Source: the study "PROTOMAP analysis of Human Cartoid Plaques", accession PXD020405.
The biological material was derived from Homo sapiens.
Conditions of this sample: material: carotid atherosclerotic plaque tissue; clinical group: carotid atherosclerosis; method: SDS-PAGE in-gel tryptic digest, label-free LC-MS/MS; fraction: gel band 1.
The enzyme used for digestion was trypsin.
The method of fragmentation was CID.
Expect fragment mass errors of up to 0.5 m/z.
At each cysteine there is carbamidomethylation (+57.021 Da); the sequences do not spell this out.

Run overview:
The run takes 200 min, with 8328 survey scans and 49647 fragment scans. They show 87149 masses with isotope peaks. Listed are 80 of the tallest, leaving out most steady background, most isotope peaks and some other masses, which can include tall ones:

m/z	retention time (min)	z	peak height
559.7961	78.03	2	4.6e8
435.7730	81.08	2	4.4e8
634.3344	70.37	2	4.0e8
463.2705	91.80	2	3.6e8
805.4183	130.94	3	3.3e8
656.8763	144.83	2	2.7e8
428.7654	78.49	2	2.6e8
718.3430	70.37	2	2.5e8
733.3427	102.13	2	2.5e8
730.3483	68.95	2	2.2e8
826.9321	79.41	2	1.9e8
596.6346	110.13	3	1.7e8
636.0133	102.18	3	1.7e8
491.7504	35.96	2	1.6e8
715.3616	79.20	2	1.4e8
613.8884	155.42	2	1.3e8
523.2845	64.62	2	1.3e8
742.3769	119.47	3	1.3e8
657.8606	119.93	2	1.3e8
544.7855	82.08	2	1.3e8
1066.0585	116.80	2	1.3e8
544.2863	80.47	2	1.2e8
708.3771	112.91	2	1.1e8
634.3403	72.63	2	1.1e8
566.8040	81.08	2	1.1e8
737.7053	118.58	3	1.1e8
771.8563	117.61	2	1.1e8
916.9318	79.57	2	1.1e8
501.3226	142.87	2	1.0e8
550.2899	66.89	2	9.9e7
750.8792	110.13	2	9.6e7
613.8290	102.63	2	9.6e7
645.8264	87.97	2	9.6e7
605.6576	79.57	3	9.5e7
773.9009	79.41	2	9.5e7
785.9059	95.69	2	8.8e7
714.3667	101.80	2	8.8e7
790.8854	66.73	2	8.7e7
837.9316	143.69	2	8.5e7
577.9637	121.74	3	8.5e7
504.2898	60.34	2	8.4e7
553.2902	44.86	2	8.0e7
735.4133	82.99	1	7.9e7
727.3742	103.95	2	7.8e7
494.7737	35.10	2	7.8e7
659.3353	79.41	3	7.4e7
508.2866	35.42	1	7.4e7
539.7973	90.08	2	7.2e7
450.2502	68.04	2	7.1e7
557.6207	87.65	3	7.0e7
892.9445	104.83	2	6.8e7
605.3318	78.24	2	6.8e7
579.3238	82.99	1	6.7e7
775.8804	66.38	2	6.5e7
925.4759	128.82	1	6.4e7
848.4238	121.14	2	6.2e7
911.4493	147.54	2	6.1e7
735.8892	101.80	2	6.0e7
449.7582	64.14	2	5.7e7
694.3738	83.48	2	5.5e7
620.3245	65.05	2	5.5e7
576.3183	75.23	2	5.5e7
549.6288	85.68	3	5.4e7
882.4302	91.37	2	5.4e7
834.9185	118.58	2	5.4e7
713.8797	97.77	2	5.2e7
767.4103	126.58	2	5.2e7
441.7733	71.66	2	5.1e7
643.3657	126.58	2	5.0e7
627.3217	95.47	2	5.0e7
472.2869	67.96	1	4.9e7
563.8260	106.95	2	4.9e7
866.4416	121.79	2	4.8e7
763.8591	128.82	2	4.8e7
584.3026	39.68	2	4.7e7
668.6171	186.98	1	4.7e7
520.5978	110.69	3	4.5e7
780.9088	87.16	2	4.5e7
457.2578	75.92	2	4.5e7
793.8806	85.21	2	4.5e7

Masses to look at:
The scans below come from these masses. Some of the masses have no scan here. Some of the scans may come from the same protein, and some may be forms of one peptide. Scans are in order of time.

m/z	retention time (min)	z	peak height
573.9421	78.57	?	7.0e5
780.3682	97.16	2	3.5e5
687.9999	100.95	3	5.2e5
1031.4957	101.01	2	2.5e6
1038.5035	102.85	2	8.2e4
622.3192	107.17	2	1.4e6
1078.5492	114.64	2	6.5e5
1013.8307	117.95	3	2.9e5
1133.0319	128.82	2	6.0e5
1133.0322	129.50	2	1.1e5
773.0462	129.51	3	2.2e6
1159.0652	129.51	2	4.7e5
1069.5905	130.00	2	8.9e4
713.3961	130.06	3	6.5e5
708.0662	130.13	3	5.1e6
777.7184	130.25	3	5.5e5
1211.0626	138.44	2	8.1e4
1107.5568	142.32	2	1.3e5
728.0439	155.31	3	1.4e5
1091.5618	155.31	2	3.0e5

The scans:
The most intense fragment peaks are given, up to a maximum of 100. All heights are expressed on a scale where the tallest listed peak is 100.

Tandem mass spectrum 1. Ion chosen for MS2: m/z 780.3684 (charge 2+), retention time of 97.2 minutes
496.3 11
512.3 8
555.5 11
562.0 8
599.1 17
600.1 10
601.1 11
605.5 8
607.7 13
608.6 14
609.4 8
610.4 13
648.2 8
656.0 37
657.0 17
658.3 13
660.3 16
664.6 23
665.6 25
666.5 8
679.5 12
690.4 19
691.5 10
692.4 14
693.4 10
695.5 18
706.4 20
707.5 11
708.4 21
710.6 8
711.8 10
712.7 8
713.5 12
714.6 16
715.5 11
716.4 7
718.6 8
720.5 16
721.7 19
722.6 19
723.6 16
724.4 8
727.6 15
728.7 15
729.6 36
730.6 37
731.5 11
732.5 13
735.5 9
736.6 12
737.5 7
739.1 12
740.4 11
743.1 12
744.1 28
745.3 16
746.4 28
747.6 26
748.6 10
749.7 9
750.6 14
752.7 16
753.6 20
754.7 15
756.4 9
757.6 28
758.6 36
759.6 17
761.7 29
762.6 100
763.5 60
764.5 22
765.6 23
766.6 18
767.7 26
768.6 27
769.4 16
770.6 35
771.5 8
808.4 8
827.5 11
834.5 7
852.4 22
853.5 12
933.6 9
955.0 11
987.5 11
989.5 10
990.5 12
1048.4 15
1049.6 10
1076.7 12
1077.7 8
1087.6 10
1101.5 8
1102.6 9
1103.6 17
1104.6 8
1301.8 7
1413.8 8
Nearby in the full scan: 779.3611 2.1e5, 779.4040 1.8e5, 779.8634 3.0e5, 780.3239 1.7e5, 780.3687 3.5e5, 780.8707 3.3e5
What each peak is: -
Proposed peptide: none found

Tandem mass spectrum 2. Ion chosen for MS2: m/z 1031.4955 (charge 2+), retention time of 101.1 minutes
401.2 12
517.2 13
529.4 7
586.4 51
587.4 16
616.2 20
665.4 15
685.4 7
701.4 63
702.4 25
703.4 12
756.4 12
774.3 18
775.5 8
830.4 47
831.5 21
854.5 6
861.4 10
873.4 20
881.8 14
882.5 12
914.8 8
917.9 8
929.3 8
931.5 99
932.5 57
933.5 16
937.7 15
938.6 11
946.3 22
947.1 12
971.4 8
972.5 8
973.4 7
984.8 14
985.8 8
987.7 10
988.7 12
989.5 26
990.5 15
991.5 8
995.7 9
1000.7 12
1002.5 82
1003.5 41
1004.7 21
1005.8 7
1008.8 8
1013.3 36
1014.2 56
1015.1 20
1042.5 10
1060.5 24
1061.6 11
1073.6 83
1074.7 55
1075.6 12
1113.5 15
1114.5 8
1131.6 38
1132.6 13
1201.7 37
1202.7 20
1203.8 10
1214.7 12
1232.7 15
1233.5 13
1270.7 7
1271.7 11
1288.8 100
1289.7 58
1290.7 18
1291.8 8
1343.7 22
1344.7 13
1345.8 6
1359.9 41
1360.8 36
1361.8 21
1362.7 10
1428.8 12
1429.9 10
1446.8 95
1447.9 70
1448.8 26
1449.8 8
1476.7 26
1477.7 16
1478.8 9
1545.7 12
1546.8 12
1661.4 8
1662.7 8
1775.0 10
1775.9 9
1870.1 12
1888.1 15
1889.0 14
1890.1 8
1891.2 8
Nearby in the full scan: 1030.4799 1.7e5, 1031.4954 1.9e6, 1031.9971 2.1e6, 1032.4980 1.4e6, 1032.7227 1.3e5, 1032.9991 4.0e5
What each peak is: {"401.2": "y3", "517.2": "b5", "529.4": "y4", "586.4": "y5", "587.4": "y5+i", "616.2": "b6", "685.4": "b7-H2O", "701.4": "y6", "702.4": "y6+i", "756.4": "b8-H2O", "774.3": "b8", "830.4": "y7", "831.5": "y7+i", "861.4": "b9", "931.5": "y8", "932.5": "y8+i", "971.4": "b10-H2O", "989.5": "b10", "990.5": "b10+i", "1002.5": "y9", "1003.5": "y9+i", "1042.5": "b11-H2O", "1060.5": "b11", "1061.6": "b11+i", "1073.6": "y10", "1074.7": "y10+i", "1113.5": "b12-H2O", "1131.6": "b12", "1132.6": "b12+i", "1201.7": "y11", "1202.7": "y11+i", "1232.7": "b13", "1233.5": "b13+i", "1270.7": "y12-H2O", "1271.7": "y12-NH3", "1288.8": "y12", "1289.7": "y12+i", "1343.7": "b14-H2O", "1344.7": "b14-H2O+i", "1359.9": "y13", "1360.8": "y13+i", "1446.8": "y14", "1447.9": "y14+i", "1476.7": "b15", "1477.7": "b15+i", "1545.7": "y15", "1546.8": "y15+i", "1775.0": "b18", "1775.9": "b18+i"}
Proposed peptide: AVEGCVSASQAATEDGQLLR
Confidence: 0.99
Close rivals: -
From: Talin-1 (TLN1, Q9Y490)

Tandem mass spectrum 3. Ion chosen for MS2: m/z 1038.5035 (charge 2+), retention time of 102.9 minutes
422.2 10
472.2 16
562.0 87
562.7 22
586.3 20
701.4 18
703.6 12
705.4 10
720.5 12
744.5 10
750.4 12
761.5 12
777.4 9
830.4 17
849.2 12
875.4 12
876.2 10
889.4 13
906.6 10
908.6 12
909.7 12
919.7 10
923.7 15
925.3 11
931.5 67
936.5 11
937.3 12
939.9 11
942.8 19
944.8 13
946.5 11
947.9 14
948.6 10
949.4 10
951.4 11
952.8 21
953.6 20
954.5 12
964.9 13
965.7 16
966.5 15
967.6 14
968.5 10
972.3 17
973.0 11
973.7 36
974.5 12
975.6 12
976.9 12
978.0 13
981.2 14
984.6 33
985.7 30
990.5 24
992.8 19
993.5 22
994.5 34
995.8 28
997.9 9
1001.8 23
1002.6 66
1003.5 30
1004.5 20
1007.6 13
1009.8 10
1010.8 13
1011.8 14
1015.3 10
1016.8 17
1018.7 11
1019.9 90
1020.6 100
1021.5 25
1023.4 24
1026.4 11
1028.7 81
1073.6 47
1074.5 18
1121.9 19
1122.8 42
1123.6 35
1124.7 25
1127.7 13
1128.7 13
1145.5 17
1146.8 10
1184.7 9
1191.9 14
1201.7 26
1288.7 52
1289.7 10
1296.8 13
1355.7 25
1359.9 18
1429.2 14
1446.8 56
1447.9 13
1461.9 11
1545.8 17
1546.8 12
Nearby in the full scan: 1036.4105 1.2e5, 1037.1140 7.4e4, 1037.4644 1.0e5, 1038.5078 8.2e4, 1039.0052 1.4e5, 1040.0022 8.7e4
Against scan 2, this peptide measures about 14.02 Da heavier. The peaks in common include that scan's y7, y8, y9, y10, y11, y12, y14 and y15. Moved by the same mass: that scan's b9 to 875.4, b12 to 1145.5.
What each peak is: {"586.3": "y5", "701.4": "y6", "830.4": "y7", "875.4": "b9", "931.5": "y8", "953.6": "y18(2+)", "1002.6": "y9", "1073.6": "y10", "1145.5": "b12", "1201.7": "y11", "1288.7": "y12", "1289.7": "y12+i", "1446.8": "y14", "1447.9": "y14+i", "1545.8": "y15", "1546.8": "y15+i"}
Proposed peptide: AVE[+14.0157]GCVSASQAATEDGQLLR
Confidence: 0.80
Close rivals: -
From: Talin-1 (TLN1, Q9Y490), if the peptide is right

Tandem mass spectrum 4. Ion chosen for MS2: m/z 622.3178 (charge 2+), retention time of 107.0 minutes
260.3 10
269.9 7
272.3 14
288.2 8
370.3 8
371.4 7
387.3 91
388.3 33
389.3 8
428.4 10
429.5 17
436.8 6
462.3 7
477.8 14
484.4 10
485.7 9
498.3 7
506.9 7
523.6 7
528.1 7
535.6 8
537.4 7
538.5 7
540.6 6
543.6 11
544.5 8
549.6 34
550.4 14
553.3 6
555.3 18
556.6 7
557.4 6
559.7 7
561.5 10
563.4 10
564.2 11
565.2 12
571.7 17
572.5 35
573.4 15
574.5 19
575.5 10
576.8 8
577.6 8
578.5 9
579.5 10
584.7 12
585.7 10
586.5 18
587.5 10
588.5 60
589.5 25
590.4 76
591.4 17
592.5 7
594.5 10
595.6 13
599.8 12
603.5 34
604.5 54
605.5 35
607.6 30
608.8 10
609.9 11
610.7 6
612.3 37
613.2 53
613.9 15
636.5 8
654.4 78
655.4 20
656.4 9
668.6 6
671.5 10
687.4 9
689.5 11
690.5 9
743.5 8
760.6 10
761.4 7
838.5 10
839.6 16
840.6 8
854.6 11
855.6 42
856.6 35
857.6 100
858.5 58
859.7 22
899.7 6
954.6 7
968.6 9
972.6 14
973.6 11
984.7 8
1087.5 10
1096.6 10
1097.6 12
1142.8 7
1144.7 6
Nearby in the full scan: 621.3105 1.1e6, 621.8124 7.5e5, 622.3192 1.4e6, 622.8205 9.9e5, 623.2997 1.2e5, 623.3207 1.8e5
What each peak is: {"260.3": "y2", "272.3": "b3", "370.3": "y3-H2O", "387.3": "b4", "429.5": "y7(2+)", "484.4": "b5", "537.4": "b6-H2O", "555.3": "b6", "572.5": "y4-H2O", "590.4": "y4", "591.4": "y4+i", "613.2": "precursor-H2O(2+)", "654.4": "b7", "655.4": "b7+i", "689.5": "y5", "743.5": "y6-NH3", "760.6": "y6", "838.5": "b8-H2O", "857.6": "y7", "858.5": "y7+i", "954.6": "y8-H2O", "972.6": "y8", "973.6": "y8+i", "1087.5": "y9", "1097.6": "b10", "1144.7": "y10"}
Proposed peptide: VGDDPAVW[+15.9949]QLK
Confidence: 0.90
Close rivals: -
From: Talin-1 (TLN1, Q9Y490)

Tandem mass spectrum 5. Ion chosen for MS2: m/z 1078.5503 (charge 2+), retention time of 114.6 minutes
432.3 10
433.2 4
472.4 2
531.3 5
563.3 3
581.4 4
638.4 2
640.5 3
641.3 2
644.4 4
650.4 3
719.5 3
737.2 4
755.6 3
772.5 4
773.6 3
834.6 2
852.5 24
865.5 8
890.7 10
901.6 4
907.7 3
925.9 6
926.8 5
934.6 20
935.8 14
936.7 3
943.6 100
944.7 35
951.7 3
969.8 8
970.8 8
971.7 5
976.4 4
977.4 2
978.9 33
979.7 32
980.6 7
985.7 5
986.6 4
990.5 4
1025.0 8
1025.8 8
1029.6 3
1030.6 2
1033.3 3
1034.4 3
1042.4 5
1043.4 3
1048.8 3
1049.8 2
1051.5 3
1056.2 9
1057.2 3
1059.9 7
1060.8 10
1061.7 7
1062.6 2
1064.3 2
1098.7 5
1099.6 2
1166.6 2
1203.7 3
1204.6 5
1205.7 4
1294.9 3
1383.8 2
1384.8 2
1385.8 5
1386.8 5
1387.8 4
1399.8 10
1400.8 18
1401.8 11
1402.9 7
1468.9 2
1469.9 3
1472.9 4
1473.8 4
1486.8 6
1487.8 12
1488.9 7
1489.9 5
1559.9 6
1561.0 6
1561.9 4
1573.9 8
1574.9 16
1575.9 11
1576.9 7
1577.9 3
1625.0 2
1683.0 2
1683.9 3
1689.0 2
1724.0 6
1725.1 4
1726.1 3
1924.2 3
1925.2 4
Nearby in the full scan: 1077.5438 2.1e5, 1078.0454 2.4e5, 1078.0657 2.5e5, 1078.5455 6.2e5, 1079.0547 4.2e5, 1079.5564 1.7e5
What each peak is: -
Proposed peptide: none found

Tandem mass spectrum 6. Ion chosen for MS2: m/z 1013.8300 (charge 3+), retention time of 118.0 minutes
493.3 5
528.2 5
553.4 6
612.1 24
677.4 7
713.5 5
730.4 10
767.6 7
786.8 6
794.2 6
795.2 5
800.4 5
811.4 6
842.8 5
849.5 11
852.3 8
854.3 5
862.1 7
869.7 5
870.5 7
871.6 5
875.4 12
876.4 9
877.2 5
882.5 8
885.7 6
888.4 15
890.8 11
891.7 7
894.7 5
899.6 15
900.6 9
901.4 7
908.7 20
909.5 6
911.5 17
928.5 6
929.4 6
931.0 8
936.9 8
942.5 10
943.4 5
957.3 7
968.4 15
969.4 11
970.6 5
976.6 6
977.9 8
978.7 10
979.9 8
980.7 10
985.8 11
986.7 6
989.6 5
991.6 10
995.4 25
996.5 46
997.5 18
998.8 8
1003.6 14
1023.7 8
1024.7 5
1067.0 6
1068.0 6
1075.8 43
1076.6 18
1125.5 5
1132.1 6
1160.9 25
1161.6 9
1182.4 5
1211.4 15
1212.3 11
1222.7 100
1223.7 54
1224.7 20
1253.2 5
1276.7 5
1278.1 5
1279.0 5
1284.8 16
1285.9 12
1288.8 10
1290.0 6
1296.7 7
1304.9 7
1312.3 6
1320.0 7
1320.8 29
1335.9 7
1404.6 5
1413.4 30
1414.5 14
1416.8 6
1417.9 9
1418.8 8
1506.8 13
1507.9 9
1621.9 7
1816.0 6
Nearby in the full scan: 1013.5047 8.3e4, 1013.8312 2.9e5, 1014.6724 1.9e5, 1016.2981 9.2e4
What each peak is: {"493.3": "y5", "612.1": "y12(2+)", "677.4": "y7", "811.4": "y16(2+)", "849.5": "y9", "870.5": "b9-H2O", "875.4": "y17(2+)", "888.4": "b9", "899.6": "b18-H2O(2+)", "908.7": "b18(2+)", "911.5": "y18(2+)", "942.5": "y28(3+)", "968.4": "y19(2+)", "996.5": "y10", "997.5": "y10+i", "1075.8": "y21(2+)", "1125.5": "y11", "1132.1": "y22(2+)", "1160.9": "y23(2+)", "1211.4": "y24(2+)", "1222.7": "y12", "1223.7": "y12+i", "1284.8": "y25(2+)", "1288.8": "b13", "1290.0": "b13+i", "1335.9": "y13", "1413.4": "y28(2+)", "1416.8": "b14", "1506.8": "y15", "1507.9": "y15+i", "1621.9": "y16", "1816.0": "b18"}
Proposed peptide: VLGEAM[+15.9949]TGISQNAKN[+0.9840]GNLPEFGDAISTASK via the M+2 peak
Confidence: 0.80
Close rivals: VLGEAM[+15.9949]TGISQNAKNGN[+0.9840]LPEFGDAISTASK via the M+2 peak [0.10]
From: Talin-1 (TLN1, Q9Y490)

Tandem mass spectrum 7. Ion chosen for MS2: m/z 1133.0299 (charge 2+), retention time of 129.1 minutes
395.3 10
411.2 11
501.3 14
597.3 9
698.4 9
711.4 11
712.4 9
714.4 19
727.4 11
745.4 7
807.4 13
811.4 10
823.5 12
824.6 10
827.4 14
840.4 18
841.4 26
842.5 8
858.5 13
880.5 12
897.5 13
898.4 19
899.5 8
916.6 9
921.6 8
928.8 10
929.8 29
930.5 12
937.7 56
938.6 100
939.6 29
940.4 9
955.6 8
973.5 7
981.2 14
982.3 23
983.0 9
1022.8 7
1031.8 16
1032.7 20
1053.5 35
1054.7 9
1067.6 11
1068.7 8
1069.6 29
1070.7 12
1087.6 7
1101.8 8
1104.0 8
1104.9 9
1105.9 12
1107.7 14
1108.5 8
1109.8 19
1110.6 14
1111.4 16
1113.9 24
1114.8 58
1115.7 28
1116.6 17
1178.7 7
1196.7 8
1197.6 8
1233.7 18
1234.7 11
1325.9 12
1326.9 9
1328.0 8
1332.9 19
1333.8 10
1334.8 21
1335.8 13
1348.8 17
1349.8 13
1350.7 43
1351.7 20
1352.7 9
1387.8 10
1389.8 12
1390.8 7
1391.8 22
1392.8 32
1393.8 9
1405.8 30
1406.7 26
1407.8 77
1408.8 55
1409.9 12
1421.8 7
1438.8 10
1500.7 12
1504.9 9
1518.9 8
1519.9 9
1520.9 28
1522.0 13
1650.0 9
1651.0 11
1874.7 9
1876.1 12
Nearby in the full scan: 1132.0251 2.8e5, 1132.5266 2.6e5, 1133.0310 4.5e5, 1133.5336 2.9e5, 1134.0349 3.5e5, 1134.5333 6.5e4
What each peak is: -
Proposed peptide: none found

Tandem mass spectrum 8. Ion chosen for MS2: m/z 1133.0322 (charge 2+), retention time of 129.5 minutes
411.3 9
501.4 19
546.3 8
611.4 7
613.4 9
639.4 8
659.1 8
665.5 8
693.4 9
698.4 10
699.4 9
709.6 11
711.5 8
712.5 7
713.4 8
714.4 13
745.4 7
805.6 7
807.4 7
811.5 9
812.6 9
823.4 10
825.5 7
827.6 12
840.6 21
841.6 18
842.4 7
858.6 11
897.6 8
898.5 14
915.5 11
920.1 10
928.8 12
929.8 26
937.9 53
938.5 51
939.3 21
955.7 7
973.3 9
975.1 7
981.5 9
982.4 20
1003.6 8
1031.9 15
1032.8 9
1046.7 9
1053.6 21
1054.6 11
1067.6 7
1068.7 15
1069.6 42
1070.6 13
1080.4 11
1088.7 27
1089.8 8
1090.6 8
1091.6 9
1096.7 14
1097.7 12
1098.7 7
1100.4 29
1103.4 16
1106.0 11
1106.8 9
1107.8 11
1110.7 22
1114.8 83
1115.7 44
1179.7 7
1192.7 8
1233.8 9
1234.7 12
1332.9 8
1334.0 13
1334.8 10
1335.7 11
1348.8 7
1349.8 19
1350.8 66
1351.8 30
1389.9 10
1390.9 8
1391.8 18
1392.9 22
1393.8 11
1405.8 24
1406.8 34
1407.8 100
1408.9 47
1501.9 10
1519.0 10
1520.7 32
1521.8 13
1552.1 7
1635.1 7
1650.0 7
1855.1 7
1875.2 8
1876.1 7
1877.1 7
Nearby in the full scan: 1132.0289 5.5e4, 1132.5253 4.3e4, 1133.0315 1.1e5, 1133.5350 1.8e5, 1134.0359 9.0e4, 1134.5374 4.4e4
What each peak is: -
Proposed peptide: not identified

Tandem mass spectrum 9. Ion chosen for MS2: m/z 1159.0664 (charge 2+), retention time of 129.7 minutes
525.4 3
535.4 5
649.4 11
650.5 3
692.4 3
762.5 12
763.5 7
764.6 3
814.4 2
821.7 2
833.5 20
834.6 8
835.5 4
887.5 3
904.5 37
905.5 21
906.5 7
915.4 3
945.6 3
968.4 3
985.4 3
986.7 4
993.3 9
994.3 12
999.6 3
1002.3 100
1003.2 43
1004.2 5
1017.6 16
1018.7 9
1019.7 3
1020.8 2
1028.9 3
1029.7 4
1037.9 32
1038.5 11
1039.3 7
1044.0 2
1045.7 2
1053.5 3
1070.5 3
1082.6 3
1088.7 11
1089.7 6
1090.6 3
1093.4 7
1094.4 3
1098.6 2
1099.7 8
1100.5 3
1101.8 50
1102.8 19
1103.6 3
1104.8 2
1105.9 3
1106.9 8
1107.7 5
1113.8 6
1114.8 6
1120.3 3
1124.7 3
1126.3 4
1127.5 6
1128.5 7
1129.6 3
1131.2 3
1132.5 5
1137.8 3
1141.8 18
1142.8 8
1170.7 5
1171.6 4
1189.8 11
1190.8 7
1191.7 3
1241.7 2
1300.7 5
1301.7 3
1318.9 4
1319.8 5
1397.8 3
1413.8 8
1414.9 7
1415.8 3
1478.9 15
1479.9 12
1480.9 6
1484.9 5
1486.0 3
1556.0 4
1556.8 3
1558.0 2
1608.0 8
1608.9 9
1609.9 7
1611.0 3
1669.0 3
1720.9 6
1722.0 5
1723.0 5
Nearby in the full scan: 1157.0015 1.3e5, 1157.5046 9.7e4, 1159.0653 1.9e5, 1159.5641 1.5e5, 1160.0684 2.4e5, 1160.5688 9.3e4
What each peak is: {"535.4": "y4", "649.4": "y5", "650.5": "y5+i", "692.4": "b7-H2O", "762.5": "y6", "763.5": "y6+i", "833.5": "y7", "834.6": "y7+i", "887.5": "y8-NH3", "904.5": "y8", "905.5": "y8+i", "993.3": "y18-H2O(2+)", "1002.3": "y18(2+)", "1017.6": "y9", "1018.7": "y9+i", "1037.9": "y19(2+)", "1088.7": "y10", "1089.7": "y10+i", "1101.8": "y20(2+)", "1128.5": "b10", "1129.6": "b10+i", "1189.8": "y11", "1190.8": "y11+i", "1413.8": "b13", "1414.9": "b13+i", "1478.9": "y13", "1479.9": "y13+i", "1484.9": "b14", "1486.0": "b14+i", "1608.0": "y14", "1608.9": "y14+i", "1669.0": "b16", "1720.9": "y15", "1722.0": "y15+i"}
Proposed peptide: DKAPGQLECETAIAALNSCLR
Confidence: 0.99
Close rivals: -
From: Talin-1 (TLN1, Q9Y490)

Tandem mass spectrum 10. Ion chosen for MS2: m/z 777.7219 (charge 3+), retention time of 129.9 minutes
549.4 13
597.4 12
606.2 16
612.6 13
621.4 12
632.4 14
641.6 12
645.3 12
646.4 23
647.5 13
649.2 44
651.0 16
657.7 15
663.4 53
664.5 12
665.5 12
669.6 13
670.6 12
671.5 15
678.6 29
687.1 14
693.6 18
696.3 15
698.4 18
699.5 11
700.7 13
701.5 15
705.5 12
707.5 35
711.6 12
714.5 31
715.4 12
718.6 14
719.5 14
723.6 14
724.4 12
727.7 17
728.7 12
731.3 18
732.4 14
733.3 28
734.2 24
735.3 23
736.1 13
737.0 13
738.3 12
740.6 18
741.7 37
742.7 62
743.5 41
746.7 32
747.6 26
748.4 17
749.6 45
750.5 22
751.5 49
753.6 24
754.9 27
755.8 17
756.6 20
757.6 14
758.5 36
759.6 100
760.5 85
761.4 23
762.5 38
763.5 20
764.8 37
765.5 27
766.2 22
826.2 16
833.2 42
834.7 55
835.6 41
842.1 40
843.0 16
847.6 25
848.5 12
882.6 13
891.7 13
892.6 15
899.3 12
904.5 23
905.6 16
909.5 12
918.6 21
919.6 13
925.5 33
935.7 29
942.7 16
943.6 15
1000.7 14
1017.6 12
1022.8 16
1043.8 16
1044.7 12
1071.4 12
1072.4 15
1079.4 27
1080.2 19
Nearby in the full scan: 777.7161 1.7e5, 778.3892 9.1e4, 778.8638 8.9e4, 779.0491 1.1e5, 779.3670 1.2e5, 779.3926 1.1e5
What each peak is: {"649.2": "y5", "714.5": "b13(2+)", "746.7": "y13(2+)", "749.6": "b14(2+)", "762.5": "y6", "763.5": "y6+i", "833.2": "y7", "842.1": "b16(2+)"}
Proposed peptide: DKAPGQLECE[+14.0157]TAIAALNSCLR
Confidence: 0.35
Close rivals: DKAPGQLE[+14.0157]CETAIAALNSCLR [0.20]; D[+14.0157]KAPGQLECETAIAALNSCLR [0.20]
Same sequence; the site is what is uncertain.
From: Talin-1 (TLN1, Q9Y490), if the peptide is right

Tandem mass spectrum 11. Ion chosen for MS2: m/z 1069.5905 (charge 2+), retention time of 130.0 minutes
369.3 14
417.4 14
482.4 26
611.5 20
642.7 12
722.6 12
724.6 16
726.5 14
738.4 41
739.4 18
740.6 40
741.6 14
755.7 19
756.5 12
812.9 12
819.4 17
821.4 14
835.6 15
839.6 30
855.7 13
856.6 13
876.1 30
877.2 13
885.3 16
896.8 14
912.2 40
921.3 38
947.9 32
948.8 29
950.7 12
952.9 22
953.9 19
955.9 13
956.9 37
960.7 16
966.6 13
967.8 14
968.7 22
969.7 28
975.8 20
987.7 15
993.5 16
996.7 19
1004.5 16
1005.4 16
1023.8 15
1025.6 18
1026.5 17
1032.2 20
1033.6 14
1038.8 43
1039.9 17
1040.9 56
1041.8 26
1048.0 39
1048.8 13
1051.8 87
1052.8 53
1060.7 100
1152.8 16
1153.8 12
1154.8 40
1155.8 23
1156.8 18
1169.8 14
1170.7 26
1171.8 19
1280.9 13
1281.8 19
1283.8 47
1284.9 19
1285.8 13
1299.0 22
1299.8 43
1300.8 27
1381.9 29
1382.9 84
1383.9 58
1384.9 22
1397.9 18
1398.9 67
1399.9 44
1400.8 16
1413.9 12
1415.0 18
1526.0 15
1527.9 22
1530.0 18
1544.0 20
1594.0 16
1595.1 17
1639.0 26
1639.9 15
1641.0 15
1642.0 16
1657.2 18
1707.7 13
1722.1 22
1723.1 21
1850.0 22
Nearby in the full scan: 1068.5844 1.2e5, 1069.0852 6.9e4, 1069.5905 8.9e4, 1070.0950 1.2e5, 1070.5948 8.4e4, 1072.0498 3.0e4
What each peak is: {"369.3": "b4", "417.4": "y4", "482.4": "b5", "724.6": "b7", "738.4": "y7-H2O", "739.4": "y7-H2O+i", "839.6": "b8", "921.3": "y18(2+)", "950.7": "b9-H2O", "956.9": "y19(2+)", "968.7": "b9", "969.7": "y9", "1025.6": "b10", "1060.7": "precursor-H2O(2+)", "1169.8": "b12", "1170.7": "y12", "1171.8": "y12+i", "1281.8": "y13-H2O", "1299.8": "y13", "1300.8": "y13+i", "1382.9": "b14", "1383.9": "b14+i", "1415.0": "y14", "1544.0": "y15", "1722.1": "b17", "1723.1": "b17+i", "1850.0": "b18"}
Proposed peptide: LLAALLEDEGGSGRP[+15.9949]LLQAAK
Confidence: 0.65
Close rivals: -
From: Talin-1 (TLN1, Q9Y490), if the peptide is right

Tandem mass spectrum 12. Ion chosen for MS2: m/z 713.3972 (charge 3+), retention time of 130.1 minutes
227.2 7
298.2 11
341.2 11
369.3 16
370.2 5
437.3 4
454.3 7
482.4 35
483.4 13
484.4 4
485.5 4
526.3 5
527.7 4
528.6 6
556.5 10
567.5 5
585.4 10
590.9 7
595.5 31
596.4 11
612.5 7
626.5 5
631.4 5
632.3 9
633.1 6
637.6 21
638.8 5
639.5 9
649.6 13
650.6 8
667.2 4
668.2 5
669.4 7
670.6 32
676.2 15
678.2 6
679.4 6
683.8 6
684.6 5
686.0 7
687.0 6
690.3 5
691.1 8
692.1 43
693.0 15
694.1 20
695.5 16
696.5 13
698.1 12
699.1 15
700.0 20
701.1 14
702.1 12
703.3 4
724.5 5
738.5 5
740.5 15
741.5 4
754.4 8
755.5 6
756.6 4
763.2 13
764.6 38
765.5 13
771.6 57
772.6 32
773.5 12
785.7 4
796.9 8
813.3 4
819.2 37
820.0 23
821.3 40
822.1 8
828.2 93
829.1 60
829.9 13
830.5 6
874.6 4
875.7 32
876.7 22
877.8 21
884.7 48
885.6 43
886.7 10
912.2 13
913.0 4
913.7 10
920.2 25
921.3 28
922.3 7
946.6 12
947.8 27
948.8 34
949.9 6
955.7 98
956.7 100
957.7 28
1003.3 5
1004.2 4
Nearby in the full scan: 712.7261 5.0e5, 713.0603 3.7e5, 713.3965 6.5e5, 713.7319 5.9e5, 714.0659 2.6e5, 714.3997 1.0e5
What each peak is: -
Proposed peptide: no confident match

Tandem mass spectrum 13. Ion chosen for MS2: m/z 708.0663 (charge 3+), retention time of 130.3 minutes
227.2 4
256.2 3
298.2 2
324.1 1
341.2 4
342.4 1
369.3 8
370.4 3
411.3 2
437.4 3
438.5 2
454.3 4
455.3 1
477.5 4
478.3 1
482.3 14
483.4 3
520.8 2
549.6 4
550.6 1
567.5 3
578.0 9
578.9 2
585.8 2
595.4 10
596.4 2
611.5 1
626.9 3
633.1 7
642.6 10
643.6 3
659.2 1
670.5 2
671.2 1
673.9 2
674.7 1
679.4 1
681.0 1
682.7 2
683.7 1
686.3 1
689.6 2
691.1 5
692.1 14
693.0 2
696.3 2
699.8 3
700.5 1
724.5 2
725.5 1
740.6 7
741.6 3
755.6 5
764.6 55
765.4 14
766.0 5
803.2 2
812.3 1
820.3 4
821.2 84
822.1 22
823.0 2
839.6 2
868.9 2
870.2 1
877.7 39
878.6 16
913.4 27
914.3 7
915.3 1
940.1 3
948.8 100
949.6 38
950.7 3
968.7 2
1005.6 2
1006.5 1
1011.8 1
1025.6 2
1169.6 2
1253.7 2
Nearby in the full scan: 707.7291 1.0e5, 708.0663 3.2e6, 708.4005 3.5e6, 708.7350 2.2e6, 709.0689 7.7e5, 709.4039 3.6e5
What each peak is: {"227.2": "b2", "298.2": "b3", "369.3": "b4", "454.3": "a5", "477.5": "y9(2+)", "482.3": "b5", "483.4": "b5+i", "520.8": "y10(2+)", "578.0": "y12(2+)", "595.4": "b6", "596.4": "b6+i", "642.6": "y13(2+)", "692.1": "b14(2+)", "699.8": "y14(2+)", "764.6": "y15(2+)", "821.2": "y16(2+)", "877.7": "y17(2+)", "913.4": "y18(2+)", "948.8": "y19(2+)", "968.7": "b9", "1169.6": "b12"}
Proposed peptide: LLAALLEDEGGSGRPLLQAAK
Confidence: 0.99
Close rivals: -
From: Talin-1 (TLN1, Q9Y490)

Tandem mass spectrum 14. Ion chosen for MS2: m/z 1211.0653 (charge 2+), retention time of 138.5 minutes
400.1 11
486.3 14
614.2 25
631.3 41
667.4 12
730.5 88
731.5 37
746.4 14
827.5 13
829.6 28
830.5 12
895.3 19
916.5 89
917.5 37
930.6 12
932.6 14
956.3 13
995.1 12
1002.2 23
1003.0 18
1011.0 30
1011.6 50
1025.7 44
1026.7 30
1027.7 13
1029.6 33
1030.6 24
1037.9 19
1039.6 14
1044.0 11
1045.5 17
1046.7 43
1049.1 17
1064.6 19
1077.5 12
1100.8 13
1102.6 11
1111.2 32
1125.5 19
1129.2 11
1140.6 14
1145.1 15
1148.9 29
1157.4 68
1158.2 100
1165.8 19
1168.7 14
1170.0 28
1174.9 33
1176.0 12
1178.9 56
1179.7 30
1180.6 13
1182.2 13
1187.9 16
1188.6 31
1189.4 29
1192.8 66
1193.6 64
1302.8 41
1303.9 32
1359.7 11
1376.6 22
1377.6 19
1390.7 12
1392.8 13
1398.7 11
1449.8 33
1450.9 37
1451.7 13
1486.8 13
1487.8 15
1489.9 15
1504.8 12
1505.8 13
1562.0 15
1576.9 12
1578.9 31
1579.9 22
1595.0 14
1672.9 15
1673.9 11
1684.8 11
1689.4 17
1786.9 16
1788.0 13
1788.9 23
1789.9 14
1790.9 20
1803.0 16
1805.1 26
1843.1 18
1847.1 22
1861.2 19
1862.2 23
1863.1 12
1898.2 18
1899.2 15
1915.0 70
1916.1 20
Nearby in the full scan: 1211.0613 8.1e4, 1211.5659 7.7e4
What each peak is: {"400.1": "b4", "486.3": "y4-NH3", "631.3": "y5", "730.5": "y6 or b7", "829.6": "y7", "830.5": "y7+i", "916.5": "y8", "917.5": "y8+i", "1011.6": "y18(2+)", "1029.6": "y9", "1030.6": "y9+i", "1100.8": "y10", "1102.6": "b10-NH3 or y20-H2O(2+)", "1187.9": "y11", "1302.8": "y12", "1303.9": "y12+i", "1449.8": "y13", "1450.9": "y13+i", "1505.8": "b14", "1578.9": "y14", "1579.9": "y14+i", "1786.9": "y16-H2O", "1788.0": "y16-H2O+i", "1790.9": "b17", "1805.1": "y16"}
Proposed peptide: AQEACGP[+15.9949]LEM[+15.9949]DSALSVVQNLEK
Confidence: 0.60
Close rivals: -
From: Talin-1 (TLN1, Q9Y490), if the peptide is right

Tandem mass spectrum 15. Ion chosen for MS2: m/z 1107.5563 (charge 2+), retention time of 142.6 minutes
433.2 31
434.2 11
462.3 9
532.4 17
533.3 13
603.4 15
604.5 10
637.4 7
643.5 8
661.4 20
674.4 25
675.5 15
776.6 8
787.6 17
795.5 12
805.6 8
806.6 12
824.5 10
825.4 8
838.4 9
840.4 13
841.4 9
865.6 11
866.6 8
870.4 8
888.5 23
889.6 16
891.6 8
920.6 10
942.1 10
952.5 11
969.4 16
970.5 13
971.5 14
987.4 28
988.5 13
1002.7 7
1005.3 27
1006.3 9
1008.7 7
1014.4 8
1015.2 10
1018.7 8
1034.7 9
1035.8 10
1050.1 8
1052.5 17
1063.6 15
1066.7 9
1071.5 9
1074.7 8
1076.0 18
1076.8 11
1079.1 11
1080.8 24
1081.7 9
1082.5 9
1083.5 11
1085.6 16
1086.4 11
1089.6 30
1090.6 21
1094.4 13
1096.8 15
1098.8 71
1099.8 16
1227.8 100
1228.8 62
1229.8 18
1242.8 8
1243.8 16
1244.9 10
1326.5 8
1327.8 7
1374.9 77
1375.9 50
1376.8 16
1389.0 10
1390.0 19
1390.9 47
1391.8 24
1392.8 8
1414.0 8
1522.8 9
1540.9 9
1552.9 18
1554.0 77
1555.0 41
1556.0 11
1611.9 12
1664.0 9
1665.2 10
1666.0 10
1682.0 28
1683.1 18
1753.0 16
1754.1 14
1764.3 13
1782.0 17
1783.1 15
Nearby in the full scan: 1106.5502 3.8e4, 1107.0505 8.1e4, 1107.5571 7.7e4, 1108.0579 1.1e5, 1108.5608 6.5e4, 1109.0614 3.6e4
What each peak is: -
Proposed peptide: unassigned

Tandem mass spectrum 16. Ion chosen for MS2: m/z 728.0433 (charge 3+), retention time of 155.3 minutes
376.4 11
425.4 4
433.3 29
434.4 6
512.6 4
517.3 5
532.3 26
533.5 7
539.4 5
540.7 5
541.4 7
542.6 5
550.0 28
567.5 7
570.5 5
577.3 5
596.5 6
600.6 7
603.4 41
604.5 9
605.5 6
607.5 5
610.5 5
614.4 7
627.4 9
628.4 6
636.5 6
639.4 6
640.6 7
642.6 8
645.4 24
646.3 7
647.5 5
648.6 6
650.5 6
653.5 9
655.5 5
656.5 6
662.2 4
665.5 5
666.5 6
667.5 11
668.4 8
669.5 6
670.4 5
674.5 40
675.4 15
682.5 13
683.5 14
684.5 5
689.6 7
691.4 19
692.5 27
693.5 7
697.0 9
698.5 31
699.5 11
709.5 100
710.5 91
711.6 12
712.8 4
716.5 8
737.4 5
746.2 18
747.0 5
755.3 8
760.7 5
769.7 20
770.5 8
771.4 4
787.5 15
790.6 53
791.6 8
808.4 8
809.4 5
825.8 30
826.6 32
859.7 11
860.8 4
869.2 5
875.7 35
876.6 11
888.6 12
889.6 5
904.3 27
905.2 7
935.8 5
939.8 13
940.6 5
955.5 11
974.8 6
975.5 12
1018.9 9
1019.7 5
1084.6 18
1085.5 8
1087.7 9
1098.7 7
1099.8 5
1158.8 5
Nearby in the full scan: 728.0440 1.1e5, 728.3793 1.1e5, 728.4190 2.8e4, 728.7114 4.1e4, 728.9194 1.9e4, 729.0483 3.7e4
What each peak is: {"376.4": "y4", "433.3": "y5", "434.4": "y5+i", "517.3": "b5", "532.3": "y6", "533.5": "y6+i", "550.0": "y12(2+)", "603.4": "y7", "604.5": "y7+i", "627.4": "b6-H2O", "645.4": "b6", "646.3": "b6+i", "656.5": "y8-H2O", "674.5": "y8", "675.4": "y8+i", "698.5": "b12(2+)", "769.7": "y15(2+)", "787.5": "y9", "790.6": "b14(2+)", "808.4": "b7", "809.4": "b7+i", "825.8": "b15(2+)", "875.7": "b16(2+)", "888.6": "y10", "889.6": "y10+i", "904.3": "b17(2+)", "939.8": "b18(2+)", "955.5": "b8", "1018.9": "b20(2+)", "1084.6": "b9", "1085.5": "b9+i", "1098.7": "y12", "1099.8": "y12+i"}
Proposed peptide: VSQMAQYFEPLTLAAVGAASK
Confidence: 0.99
Close rivals: -
From: Talin-1 (TLN1, Q9Y490)

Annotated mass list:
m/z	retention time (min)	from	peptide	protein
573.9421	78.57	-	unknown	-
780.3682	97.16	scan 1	unknown	-
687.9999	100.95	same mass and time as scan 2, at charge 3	AVEGCVSASQAATEDGQLLR	TLN1
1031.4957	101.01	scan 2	AVEGCVSASQAATEDGQLLR	TLN1
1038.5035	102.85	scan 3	AVE[+14.0157]GCVSASQAATEDGQLLR (uncertain)	TLN1, if the peptide is right
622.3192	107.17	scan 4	VGDDPAVW[+15.9949]QLK	TLN1
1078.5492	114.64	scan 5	unknown	-
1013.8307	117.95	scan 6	VLGEAM[+15.9949]TGISQNAKN[+0.9840]GNLPEFGDAISTASK via the M+2 peak (uncertain)	TLN1
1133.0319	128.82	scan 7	unknown	-
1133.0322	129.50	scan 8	unknown	-
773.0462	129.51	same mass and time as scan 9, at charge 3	DKAPGQLECETAIAALNSCLR	TLN1
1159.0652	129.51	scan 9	DKAPGQLECETAIAALNSCLR	TLN1
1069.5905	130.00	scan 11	LLAALLEDEGGSGRP[+15.9949]LLQAAK (uncertain)	TLN1, if the peptide is right
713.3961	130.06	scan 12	unknown	-
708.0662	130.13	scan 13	LLAALLEDEGGSGRPLLQAAK	TLN1
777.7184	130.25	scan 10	DKAPGQLECE[+14.0157]TAIAALNSCLR (only a guess)	TLN1, if the peptide is right
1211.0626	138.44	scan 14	AQEACGP[+15.9949]LEM[+15.9949]DSALSVVQNLEK (uncertain)	TLN1, if the peptide is right
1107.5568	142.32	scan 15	unknown	-
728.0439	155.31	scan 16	VSQMAQYFEPLTLAAVGAASK	TLN1
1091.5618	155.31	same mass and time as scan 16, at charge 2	VSQMAQYFEPLTLAAVGAASK	TLN1

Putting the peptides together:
- Scans 2, 4, 6, 9, 13 and 16: 6 peptides of Talin-1 (TLN1, Q9Y490). These scans cover residues 593-613, 746-765, 1402-1431, 1653-1673, 1731-1751 and 2105-2115 of its 2541 residues. Scans 3, 10, 11 and 14 may belong here too.